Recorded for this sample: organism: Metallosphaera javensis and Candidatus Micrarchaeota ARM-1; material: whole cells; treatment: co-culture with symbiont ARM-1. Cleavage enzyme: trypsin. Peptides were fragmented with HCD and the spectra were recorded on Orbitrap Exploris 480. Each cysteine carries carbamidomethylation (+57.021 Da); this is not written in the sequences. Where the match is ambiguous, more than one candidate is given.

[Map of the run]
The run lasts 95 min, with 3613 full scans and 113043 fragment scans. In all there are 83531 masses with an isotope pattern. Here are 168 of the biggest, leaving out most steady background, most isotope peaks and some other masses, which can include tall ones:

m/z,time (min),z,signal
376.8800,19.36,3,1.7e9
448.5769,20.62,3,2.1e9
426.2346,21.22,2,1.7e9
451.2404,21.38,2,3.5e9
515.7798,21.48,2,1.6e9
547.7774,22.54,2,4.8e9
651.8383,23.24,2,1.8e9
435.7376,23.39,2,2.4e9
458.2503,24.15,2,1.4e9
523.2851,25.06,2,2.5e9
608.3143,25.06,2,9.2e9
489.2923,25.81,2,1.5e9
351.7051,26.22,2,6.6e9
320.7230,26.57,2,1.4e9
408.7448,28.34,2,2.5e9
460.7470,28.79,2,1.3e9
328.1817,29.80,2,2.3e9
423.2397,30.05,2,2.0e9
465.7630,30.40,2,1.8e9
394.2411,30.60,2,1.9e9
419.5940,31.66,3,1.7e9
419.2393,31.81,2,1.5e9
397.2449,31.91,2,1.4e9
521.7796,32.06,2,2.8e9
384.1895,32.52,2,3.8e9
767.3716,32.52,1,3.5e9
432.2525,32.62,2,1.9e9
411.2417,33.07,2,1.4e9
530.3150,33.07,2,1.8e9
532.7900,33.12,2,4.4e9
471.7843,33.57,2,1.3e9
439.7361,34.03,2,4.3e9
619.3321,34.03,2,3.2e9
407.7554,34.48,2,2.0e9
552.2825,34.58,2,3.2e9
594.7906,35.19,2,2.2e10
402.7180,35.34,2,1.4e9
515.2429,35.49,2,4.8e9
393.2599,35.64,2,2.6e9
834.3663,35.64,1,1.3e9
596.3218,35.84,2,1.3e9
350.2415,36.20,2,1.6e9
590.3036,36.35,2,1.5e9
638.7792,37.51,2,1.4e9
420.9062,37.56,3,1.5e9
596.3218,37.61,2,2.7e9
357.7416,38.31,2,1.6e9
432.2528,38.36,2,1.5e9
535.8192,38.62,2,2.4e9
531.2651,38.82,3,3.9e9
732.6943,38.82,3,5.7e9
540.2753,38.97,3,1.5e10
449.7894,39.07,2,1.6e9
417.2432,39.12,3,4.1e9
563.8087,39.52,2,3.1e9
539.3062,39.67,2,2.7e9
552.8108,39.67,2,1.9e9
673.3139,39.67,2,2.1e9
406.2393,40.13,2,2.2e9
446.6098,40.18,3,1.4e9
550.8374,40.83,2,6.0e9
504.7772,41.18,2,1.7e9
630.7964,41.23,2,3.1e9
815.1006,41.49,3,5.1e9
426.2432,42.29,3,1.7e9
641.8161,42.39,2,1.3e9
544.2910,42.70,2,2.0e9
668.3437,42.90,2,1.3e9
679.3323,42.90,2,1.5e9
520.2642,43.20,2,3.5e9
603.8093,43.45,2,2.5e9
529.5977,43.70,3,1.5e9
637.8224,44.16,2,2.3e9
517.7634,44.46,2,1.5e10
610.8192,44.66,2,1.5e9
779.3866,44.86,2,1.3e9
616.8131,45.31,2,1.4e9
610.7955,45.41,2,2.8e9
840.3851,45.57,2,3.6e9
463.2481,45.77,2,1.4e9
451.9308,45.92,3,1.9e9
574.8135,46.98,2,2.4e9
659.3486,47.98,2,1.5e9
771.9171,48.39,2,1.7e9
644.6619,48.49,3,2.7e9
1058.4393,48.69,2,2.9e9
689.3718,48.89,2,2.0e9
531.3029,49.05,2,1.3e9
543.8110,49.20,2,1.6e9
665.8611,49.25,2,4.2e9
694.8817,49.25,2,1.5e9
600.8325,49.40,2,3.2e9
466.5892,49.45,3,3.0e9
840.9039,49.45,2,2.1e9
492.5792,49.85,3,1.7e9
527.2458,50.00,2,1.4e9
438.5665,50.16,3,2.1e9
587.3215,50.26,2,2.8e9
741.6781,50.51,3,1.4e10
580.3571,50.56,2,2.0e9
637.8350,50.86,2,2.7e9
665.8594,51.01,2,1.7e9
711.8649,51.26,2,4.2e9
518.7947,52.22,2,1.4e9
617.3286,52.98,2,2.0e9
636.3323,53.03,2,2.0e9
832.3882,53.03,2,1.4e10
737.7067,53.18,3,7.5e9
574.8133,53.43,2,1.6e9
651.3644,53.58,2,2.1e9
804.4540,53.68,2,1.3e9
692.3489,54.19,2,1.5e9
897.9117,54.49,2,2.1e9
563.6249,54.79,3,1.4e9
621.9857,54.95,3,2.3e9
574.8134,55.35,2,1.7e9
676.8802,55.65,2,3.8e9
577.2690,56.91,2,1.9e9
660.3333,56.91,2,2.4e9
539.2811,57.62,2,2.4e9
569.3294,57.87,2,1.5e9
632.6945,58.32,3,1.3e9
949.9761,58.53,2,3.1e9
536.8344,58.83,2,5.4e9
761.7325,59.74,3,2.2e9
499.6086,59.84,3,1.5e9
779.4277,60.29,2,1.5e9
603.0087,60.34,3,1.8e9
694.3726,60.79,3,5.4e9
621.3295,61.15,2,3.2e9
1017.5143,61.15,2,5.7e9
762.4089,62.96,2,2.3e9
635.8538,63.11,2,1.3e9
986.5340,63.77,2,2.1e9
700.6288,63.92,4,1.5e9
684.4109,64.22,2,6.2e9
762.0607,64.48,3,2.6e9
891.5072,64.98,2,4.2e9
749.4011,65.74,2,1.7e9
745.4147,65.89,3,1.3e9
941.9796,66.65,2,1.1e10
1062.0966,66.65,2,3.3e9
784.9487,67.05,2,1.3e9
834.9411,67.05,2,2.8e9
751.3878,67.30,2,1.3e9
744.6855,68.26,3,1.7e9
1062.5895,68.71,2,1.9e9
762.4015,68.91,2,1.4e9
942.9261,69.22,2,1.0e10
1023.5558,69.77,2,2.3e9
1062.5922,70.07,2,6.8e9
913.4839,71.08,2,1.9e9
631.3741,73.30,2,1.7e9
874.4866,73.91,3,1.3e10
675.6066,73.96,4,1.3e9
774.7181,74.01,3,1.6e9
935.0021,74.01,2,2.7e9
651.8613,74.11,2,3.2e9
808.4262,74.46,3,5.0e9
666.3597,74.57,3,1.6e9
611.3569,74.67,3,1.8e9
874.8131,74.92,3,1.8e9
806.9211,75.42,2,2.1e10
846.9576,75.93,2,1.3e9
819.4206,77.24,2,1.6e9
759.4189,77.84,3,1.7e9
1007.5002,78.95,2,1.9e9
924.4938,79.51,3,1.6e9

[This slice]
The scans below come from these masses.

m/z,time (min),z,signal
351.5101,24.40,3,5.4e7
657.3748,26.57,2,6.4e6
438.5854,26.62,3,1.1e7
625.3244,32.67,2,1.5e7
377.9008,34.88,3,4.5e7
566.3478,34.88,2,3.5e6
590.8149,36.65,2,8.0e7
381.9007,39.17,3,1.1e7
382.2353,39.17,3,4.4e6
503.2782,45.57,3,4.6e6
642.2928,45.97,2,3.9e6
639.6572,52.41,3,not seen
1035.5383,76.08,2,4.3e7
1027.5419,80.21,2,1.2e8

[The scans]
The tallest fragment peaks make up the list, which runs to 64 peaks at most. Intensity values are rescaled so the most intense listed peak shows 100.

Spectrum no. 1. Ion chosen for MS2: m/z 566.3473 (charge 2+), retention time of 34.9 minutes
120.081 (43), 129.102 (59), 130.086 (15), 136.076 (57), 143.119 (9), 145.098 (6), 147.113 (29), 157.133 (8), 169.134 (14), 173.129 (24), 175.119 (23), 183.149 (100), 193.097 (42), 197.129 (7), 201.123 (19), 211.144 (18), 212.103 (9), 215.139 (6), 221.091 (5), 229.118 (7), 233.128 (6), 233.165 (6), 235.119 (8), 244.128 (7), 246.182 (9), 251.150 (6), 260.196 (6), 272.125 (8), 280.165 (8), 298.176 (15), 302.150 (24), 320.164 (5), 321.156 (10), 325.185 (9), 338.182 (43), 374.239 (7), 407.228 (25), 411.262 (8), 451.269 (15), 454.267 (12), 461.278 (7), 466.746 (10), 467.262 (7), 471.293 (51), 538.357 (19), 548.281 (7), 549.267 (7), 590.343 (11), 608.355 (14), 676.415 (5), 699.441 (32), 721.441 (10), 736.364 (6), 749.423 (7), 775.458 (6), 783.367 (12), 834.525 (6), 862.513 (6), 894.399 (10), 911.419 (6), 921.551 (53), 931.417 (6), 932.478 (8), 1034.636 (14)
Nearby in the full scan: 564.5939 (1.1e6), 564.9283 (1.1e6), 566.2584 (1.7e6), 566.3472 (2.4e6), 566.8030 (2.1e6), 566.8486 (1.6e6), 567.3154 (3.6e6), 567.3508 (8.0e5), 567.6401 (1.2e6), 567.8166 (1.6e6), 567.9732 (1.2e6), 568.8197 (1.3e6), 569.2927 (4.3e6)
Proposed sequence: PISLIHPNLK
Match confidence: 99%
Peak annotations:
129.102 → y1-H2O
130.086 → y1-NH3
147.113 → y1
183.149 → a2
211.144 → b2
260.196 → y2
280.165 → b3-H2O
298.176 → b3
325.185 → PNL internal
374.239 → y3
411.262 → b4
451.269 → SLIH internal
454.267 → y4-NH3
461.278 → y8++
471.293 → y4
608.355 → y5
721.441 → y6
834.525 → y7
921.551 → y8
1034.636 → y9

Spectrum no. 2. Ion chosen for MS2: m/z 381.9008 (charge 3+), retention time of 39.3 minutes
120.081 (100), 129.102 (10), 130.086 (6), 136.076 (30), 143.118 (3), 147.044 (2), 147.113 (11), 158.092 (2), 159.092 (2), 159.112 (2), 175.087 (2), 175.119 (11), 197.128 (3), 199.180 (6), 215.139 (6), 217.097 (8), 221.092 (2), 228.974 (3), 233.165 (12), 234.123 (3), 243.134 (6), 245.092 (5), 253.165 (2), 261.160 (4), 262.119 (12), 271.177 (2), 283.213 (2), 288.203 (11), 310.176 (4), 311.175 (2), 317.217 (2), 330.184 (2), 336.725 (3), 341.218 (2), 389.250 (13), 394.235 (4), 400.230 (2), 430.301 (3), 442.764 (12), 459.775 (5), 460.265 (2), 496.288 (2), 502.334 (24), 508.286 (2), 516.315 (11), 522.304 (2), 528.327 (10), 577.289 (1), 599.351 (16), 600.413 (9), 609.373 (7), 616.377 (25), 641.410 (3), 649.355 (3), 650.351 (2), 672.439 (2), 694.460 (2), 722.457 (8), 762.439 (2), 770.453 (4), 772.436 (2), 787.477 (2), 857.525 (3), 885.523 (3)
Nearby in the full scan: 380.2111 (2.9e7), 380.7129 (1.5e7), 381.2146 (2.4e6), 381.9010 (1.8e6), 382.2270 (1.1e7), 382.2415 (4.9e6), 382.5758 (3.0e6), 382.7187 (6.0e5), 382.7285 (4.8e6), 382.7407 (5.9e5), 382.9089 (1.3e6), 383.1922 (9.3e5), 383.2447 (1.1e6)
Proposed sequence: IFLEIPQRK
Match confidence: 45%
Peak annotations:
120.081 → imm(F)
129.102 → y1-H2O
130.086 → y1-NH3
147.113 → y1
233.165 → a2
261.160 → b2
528.327 → y4
616.377 → b5
641.410 → y5
770.453 → y6

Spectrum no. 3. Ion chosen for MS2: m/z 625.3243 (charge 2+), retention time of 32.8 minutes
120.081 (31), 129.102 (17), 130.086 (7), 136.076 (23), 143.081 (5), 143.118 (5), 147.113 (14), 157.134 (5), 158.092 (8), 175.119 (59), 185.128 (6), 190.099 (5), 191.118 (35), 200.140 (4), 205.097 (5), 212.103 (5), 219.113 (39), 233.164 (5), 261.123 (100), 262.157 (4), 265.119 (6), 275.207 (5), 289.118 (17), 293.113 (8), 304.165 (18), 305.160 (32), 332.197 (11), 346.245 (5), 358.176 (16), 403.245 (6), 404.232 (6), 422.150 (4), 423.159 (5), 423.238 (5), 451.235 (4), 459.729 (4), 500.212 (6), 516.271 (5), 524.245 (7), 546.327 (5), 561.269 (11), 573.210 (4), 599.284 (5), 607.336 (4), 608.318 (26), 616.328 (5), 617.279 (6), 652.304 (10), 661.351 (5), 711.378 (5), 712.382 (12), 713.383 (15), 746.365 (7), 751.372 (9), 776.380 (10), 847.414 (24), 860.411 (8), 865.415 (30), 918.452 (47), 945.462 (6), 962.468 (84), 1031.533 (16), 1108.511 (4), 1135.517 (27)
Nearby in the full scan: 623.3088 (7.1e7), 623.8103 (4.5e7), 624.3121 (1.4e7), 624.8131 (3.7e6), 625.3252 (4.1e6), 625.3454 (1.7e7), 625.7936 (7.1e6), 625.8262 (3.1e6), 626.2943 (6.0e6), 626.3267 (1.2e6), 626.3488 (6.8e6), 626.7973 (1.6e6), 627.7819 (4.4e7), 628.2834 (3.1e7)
Proposed sequence: unidentified

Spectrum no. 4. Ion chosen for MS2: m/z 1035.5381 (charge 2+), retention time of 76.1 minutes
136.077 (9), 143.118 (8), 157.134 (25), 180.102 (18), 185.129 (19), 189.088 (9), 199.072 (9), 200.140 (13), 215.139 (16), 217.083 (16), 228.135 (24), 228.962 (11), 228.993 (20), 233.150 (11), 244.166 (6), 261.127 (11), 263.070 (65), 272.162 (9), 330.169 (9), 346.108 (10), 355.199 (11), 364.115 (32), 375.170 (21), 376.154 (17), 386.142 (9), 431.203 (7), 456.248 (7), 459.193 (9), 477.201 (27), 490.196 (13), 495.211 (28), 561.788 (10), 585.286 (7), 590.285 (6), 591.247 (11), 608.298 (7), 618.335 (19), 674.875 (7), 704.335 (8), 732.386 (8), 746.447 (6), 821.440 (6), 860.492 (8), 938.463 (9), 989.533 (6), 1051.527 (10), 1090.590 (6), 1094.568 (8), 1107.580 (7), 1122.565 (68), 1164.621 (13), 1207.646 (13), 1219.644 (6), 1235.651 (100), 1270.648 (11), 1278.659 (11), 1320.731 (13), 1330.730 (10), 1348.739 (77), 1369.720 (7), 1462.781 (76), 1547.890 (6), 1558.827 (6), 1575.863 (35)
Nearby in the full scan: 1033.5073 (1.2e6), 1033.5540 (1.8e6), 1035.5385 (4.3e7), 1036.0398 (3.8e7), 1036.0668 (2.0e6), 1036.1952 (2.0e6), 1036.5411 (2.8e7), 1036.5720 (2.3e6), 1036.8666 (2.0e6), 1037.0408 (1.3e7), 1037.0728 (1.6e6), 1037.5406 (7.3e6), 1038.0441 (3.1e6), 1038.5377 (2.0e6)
Proposed sequence: ALSTTEFTK(+14.02)ELINIM(+15.99)DTL
Match confidence: 65%
Other candidates: ALSTTEFTKE(+14.02)LINIM(+15.99)DTL, 20%
These differ only in where the modification sits.
Peak annotations for the first candidate:
157.134 → a2
185.129 → b2
189.088 → ST internal
199.072 → DT-H2O internal
200.140 → IN-CO internal
215.139 → y2-H2O
217.083 → DT internal
228.135 → IN internal
233.150 → y2
244.166 → a3
261.127 → IM(+15.99) internal
263.070 → M(+15.99)D internal
272.162 → b3
330.169 → y3-H2O
346.108 → M(+15.99)DT-H2O internal
355.199 → b4-H2O
364.115 → M(+15.99)DT internal
375.170 → NIM(+15.99) internal
376.154 → IM(+15.99)D internal
456.248 → b5-H2O
477.201 → y4-H2O
490.196 → NIM(+15.99)D internal
495.211 → y4
561.788 → b10++
585.286 → b6-H2O
590.285 → y5-H2O
608.298 → y5
618.335 → b11++
674.875 → b12++
704.335 → y6-H2O
1094.568 → a10
1122.565 → b10
1235.651 → b11
1330.730 → b12-H2O
1348.739 → b12
1462.781 → b13
1558.827 → b14-NH3
1575.863 → b14

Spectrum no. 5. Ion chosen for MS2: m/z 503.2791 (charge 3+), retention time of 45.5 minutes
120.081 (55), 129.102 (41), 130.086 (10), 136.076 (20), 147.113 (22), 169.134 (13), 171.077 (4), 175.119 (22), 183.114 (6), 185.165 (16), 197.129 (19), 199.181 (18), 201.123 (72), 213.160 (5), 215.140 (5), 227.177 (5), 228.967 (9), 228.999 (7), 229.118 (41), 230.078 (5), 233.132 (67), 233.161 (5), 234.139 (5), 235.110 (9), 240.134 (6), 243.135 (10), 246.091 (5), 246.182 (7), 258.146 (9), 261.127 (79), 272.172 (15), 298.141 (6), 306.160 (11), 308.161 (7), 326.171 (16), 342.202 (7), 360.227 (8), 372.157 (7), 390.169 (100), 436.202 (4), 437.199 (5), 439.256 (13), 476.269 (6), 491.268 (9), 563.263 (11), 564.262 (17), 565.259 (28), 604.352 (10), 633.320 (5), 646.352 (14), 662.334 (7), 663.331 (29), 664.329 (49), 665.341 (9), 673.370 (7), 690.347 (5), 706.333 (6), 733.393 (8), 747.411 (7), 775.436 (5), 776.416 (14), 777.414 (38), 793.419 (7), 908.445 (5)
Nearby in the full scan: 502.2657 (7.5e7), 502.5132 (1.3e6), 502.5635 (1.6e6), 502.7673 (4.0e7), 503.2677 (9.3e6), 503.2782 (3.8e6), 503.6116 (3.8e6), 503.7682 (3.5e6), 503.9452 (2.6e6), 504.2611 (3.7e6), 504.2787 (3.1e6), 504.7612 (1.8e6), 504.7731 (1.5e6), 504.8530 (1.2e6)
Proposed sequence: LLKEYQELMNVK
Match confidence: 90%
Peak annotations:
129.102 → y1-H2O
130.086 → y1-NH3
136.076 → imm(Y)
147.113 → y1
169.134 → b3-H2O++
199.181 → a2
227.177 → b2
246.182 → y2
360.227 → y3
491.268 → y4
604.352 → y5
733.393 → y6
775.436 → b6

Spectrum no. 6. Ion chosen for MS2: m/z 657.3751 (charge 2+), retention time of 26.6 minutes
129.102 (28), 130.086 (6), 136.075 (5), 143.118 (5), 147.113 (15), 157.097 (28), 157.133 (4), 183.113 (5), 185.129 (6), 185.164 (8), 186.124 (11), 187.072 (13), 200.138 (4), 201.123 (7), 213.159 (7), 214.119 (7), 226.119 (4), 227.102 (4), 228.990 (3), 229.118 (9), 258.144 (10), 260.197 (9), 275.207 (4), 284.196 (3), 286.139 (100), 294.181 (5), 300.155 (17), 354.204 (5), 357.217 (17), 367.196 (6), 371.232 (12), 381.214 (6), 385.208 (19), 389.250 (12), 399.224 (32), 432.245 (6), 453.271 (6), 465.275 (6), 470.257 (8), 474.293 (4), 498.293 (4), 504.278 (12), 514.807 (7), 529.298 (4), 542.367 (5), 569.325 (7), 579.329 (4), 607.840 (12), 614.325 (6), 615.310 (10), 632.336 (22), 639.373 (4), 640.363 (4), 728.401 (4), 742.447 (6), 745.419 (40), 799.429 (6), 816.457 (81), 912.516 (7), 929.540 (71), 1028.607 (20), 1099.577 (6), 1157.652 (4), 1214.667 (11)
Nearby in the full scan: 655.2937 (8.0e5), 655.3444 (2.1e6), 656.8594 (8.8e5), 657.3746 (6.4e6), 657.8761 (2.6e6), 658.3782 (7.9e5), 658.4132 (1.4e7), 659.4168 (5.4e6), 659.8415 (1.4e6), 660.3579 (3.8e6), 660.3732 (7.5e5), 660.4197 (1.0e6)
Proposed sequence: VGEVLAIQDNKK
Match confidence: 99%
Peak annotations:
129.102 → a2
130.086 → y1-NH3
147.113 → y1
157.097 → b2
157.133 → LA-CO internal
185.129 → LA internal
185.164 → VL-CO internal
187.072 → GE internal
201.123 → EV-CO internal
213.159 → VL internal
229.118 → EV internal
258.144 → a3
275.207 → y2
284.196 → VLA internal
286.139 → b3
367.196 → b4-H2O
385.208 → b4
389.250 → y3
399.224 → GEVL internal
465.275 → y8++
498.293 → b5
504.278 → y4
514.807 → y9++
569.325 → b6
579.329 → y10++
607.840 → y11++
614.325 → y5-H2O
615.310 → y5-NH3
632.336 → y5
745.419 → y6
799.429 → y7-NH3
816.457 → y7
912.516 → y8-NH3
929.540 → y8
1028.607 → y9
1157.652 → y10
1214.667 → y11

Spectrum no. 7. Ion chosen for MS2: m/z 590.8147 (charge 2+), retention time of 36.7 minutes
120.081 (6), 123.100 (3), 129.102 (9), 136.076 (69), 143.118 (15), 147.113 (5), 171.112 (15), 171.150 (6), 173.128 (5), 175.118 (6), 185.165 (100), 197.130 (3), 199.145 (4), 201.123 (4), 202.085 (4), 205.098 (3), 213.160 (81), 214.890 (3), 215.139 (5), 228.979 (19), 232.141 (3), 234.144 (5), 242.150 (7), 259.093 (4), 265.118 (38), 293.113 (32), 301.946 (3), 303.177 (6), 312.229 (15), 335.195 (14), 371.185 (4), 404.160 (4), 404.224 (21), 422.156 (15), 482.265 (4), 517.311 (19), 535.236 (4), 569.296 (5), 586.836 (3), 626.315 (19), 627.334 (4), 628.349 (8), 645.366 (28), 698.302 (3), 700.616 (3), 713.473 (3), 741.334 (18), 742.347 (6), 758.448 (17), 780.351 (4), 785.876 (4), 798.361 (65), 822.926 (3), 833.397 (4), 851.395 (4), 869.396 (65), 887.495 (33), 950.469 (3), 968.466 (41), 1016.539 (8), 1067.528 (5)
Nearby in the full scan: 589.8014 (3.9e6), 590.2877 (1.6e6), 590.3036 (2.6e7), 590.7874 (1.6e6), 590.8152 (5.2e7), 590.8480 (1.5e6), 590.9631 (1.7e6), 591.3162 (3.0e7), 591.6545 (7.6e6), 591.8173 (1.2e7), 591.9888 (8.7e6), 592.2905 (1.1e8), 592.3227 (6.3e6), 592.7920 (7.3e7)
Proposed sequence: LVVAGN(+0.98)GSFTSK
Match confidence: 99%
Peak annotations:
120.081 → imm(F)
129.102 → y1-H2O
143.118 → VA-CO internal
147.113 → y1
171.112 → VA internal
171.150 → VV-CO internal
185.165 → a2
199.145 → VV internal
213.160 → b2
234.144 → y2
312.229 → b3
335.195 → y3
482.265 → y4
569.296 → y5
626.315 → y6
741.334 → y7
780.351 → y8-H2O
798.361 → y8
851.395 → y9-H2O
869.396 → y9
950.469 → y10-H2O
968.466 → y10
1067.528 → y11

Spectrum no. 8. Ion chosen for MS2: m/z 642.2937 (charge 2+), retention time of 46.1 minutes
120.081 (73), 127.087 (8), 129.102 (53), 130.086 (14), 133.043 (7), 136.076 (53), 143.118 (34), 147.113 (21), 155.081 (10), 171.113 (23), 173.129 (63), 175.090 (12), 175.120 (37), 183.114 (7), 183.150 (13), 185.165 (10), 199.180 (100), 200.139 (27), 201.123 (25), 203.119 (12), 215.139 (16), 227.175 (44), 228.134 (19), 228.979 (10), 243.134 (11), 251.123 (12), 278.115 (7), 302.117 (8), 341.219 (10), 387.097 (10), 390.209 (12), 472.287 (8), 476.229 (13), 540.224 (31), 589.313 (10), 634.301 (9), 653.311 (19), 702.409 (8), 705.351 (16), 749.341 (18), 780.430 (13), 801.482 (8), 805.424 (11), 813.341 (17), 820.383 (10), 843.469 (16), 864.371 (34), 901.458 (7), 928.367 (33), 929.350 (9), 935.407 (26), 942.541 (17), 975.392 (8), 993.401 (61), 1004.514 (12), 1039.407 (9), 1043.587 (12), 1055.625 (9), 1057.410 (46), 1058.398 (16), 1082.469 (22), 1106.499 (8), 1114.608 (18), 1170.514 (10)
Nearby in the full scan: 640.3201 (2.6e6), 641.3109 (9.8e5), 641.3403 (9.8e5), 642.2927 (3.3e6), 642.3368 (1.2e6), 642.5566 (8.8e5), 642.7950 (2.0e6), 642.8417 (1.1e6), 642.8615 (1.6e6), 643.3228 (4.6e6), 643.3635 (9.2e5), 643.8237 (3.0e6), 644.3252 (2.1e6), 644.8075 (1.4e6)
Proposed sequence: LLEDCLSM(+15.99)MR
Match confidence: 50%
Other candidates: LLEDCLSMM(+15.99)R, 45%
These differ only in where the modification sits.
Peak annotations for the first candidate:
133.043 → imm(C(cam))
175.120 → y1
199.180 → a2
227.175 → b2
476.229 → y4-CH4SO
540.224 → y4
589.313 → y5-CH4SO
653.311 → y5
749.341 → y6-CH4SO
813.341 → y6
864.371 → y7-CH4SO
928.367 → y7
1039.407 → y8-H2O
1057.410 → y8
1106.499 → y9-CH4SO

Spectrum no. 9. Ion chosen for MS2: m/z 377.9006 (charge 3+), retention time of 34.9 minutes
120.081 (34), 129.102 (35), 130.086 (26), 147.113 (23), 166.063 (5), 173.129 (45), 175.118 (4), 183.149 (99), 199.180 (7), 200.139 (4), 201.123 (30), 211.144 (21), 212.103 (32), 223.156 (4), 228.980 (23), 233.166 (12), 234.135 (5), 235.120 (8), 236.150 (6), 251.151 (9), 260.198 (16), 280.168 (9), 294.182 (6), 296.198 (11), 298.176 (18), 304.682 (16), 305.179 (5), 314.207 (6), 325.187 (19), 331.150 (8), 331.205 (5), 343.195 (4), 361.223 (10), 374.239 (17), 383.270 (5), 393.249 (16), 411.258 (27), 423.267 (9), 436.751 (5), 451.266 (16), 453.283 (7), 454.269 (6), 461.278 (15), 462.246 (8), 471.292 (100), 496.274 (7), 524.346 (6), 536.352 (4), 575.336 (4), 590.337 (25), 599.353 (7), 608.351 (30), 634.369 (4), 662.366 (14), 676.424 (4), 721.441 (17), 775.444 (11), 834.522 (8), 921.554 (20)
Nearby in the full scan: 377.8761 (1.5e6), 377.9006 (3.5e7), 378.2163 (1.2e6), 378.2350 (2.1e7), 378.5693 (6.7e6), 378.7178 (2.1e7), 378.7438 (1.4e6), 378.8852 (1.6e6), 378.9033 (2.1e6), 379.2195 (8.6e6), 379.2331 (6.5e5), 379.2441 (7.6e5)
Same neutral mass as scan 1, in a different charge state and at about the same time. Recurring here: scan 1's y2, y3, y4, y5, y6, y7, y8 and y8++.
Proposed sequence: PISLIHPNLK
Match confidence: 99%
Peak annotations:
129.102 → y1-H2O
130.086 → y1-NH3
147.113 → y1
173.129 → IS-CO internal
183.149 → a2
201.123 → IS internal
211.144 → b2
212.103 → PN internal
223.156 → IH-CO internal
235.120 → HP internal
236.150 → y4++
251.151 → IH internal
260.198 → y2
280.168 → b3-H2O
296.198 → ISL-H2O internal
298.176 → b3
304.682 → y5++
314.207 → ISL internal
325.187 → PNL internal
331.205 → b6++
361.223 → y6++
374.239 → y3
393.249 → b4-H2O
411.258 → b4
436.751 → b8++
451.266 → SLIH internal
453.283 → y4-H2O
454.269 → y4-NH3
461.278 → y8++
462.246 → IHPN internal
471.292 → y4
524.346 → b5
608.351 → y5
721.441 → y6
834.522 → y7
921.554 → y8

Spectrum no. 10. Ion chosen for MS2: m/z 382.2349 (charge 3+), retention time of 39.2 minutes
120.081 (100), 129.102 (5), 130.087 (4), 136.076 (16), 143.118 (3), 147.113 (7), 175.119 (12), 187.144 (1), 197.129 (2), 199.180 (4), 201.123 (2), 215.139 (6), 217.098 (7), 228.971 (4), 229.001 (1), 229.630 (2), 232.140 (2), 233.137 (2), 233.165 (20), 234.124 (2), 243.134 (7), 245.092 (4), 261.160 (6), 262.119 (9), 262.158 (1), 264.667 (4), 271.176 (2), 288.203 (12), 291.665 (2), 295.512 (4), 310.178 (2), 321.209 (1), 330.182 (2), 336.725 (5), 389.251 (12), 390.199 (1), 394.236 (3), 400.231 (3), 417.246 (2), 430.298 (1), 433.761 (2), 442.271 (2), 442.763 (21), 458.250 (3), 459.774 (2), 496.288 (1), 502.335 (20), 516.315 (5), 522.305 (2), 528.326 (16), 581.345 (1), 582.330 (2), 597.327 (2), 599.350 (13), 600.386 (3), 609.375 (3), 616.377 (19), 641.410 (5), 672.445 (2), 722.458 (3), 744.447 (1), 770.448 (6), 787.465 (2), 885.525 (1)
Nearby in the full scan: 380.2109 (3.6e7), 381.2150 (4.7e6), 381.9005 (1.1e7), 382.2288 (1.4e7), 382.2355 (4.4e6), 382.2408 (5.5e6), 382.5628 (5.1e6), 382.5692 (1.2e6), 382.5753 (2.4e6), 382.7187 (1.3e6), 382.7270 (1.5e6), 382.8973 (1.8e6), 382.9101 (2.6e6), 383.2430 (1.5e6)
Proposed sequence: IFLEIPQRK via the M+1 peak
Match confidence: 98%
Peak annotations:
120.081 → imm(F)
129.102 → y1-H2O
130.087 → y1-NH3
147.113 → y1
215.139 → LE-CO internal
233.165 → a2
243.134 → LE internal
261.160 → b2
264.667 → y4++
321.209 → y5++
433.761 → y7-NH3++
442.271 → y7++
528.326 → y4
616.377 → b5
641.410 → y5
770.448 → y6

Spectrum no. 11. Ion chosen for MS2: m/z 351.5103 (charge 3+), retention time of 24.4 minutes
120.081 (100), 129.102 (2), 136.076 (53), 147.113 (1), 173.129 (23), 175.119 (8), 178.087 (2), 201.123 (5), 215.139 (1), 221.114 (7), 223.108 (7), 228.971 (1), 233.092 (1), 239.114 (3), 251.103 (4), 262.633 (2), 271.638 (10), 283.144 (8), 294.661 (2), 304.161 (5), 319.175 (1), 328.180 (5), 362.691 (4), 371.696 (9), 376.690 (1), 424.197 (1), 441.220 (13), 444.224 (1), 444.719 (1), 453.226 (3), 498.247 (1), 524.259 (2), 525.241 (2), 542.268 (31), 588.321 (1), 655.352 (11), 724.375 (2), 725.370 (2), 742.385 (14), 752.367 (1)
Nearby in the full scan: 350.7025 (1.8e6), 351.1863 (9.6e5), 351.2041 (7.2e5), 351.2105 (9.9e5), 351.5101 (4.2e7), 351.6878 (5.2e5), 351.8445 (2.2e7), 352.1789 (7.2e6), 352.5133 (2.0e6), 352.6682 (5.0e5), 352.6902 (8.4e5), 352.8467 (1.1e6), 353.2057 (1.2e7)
Proposed sequence: FYSLTHER
Match confidence: 99%
Peak annotations:
120.081 → imm(F)
136.076 → imm(Y)
173.129 → SL-CO internal
175.119 → y1
201.123 → SL internal
215.139 → LT internal
221.114 → y3++
223.108 → YS-CO internal
233.092 → YS-H2O internal
239.114 → TH internal
251.103 → YS internal
262.633 → y4-H2O++
271.638 → y4++
283.144 → a2
304.161 → y2
319.175 → y5-H2O++
328.180 → y5++
362.691 → y6-H2O++
371.696 → y6++
424.197 → y3-NH3
441.220 → y3
444.224 → y7-H2O++
444.719 → y7-NH3++
453.226 → y7++
524.259 → y4-H2O
525.241 → y4-NH3
542.268 → y4
655.352 → y5
724.375 → y6-H2O
742.385 → y6

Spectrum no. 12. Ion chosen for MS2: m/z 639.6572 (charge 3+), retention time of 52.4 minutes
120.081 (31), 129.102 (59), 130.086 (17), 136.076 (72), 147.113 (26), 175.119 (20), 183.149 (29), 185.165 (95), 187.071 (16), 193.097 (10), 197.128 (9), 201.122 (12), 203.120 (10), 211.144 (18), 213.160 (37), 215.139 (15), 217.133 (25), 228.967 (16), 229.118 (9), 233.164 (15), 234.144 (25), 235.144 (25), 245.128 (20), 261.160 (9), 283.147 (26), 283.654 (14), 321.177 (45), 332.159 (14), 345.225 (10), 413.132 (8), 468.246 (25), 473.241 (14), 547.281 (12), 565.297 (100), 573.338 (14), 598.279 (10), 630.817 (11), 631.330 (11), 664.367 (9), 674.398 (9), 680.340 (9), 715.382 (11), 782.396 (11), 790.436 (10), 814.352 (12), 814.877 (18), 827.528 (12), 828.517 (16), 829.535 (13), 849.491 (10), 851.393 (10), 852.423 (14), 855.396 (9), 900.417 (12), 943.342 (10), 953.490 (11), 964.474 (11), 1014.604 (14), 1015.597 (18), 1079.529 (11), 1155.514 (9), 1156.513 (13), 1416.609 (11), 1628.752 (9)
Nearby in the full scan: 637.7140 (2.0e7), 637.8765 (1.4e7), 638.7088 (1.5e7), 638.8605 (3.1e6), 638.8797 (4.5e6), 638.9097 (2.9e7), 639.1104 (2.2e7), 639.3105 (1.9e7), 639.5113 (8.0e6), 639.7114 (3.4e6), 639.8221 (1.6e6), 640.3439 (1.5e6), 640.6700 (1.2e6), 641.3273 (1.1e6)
Proposed sequence: no peptide assigned

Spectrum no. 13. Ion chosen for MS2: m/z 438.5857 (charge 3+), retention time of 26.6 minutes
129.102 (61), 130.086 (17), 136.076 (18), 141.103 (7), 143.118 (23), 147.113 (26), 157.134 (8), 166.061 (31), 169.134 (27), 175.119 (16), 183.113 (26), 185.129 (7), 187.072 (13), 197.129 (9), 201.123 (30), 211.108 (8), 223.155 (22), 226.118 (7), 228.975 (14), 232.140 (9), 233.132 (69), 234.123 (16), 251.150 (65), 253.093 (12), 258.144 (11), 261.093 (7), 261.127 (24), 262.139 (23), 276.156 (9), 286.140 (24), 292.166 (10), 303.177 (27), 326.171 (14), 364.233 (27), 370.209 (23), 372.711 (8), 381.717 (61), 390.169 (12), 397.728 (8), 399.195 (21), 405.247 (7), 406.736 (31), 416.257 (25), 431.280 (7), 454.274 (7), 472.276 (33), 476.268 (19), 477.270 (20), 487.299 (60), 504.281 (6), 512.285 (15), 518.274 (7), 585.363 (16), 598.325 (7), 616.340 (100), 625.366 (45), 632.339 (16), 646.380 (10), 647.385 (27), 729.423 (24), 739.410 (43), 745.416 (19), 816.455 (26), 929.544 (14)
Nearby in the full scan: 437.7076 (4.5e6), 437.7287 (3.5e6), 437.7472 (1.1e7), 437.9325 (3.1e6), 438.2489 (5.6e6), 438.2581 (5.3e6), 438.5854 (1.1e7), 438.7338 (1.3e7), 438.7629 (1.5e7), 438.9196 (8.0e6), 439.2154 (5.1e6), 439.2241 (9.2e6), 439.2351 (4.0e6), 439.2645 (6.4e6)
The same neutral mass as scan 6, at another charge and at about the same time. The peaks in common include scan 6's b3, y1, y4, y5, y6, y7 and y8.
Proposed sequence: VGEVLAIQDNKK
Match confidence: 99%
Peak annotations:
129.102 → a2
130.086 → y1-NH3
147.113 → y1
258.144 → a3
286.140 → b3
504.281 → y4
632.339 → y5
745.416 → y6
816.455 → y7
929.544 → y8
Likely also present: M(+15.99)LEALAGR [z=2] - y1 175.119, y2 232.140, b2 261.127, y3 303.177, b3 390.169, y5 487.299, y6 616.340, y7 729.423

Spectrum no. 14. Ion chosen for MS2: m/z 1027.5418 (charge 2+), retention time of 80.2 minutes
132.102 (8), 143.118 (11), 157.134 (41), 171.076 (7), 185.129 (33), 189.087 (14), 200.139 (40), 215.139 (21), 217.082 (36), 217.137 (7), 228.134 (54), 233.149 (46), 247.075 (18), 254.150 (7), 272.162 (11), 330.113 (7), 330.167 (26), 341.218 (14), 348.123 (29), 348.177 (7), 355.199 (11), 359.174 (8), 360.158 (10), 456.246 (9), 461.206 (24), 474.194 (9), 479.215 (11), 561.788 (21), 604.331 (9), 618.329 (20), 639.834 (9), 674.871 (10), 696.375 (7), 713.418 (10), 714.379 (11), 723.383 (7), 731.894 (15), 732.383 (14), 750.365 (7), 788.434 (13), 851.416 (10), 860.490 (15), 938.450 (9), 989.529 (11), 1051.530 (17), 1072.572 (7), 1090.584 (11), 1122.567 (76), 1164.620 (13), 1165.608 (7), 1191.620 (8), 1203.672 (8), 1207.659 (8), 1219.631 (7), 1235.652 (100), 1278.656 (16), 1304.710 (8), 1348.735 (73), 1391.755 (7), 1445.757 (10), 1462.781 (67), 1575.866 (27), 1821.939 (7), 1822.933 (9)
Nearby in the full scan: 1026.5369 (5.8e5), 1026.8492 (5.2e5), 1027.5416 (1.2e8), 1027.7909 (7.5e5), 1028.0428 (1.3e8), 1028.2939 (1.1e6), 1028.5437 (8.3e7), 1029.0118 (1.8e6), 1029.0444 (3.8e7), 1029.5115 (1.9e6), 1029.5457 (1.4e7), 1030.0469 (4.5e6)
Proposed sequence: ALSTTEFTK(+14.02)ELINIMDTL
Match confidence: 65%
Other candidates: ALSTTEFTKE(+14.02)LINIMDTL, 20%
These differ only in where the modification sits.
Peak annotations for the first candidate:
132.102 → y1
157.134 → a2
171.076 → ST-H2O internal
185.129 → b2
189.087 → ST internal
200.139 → IN-CO internal
215.139 → y2-H2O
217.082 → DT internal
228.134 → IN internal
233.149 → y2
247.075 → MD internal
254.150 → b3-H2O
272.162 → b3
330.113 → MDT-H2O internal
330.167 → y3-H2O
341.218 → LIN internal
348.123 → MDT internal
348.177 → y3
355.199 → b4-H2O
359.174 → NIM internal
360.158 → IMD internal
456.246 → b5-H2O
461.206 → y4-H2O
479.215 → y4
561.788 → b10++
618.329 → b11++
674.871 → b12++
723.383 → b13-NH3++
731.894 → b13++
750.365 → b7
788.434 → b14++
851.416 → b8
1122.567 → b10
1203.672 → y10
1207.659 → a11
1235.652 → b11
1304.710 → y11
1348.735 → b12
1445.757 → b13-NH3
1462.781 → b13
1575.866 → b14
1821.939 → b16
1822.933 → b16 iso1

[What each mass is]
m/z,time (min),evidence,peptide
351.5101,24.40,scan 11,FYSLTHER
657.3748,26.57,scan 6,VGEVLAIQDNKK
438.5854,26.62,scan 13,VGEVLAIQDNKK
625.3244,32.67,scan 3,no label
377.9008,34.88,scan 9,PISLIHPNLK
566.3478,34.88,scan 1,PISLIHPNLK
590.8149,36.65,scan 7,LVVAGN(+0.98)GSFTSK
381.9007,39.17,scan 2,IFLEIPQRK (only a guess)
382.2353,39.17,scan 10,IFLEIPQRK via the M+1 peak
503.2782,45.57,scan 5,LLKEYQELMNVK
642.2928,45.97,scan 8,LLEDCLSM(+15.99)MR (site uncertain)
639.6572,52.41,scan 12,no label
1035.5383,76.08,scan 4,ALSTTEFTK(+14.02)ELINIM(+15.99)DTL (site uncertain)
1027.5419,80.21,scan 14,ALSTTEFTK(+14.02)ELINIMDTL (site uncertain)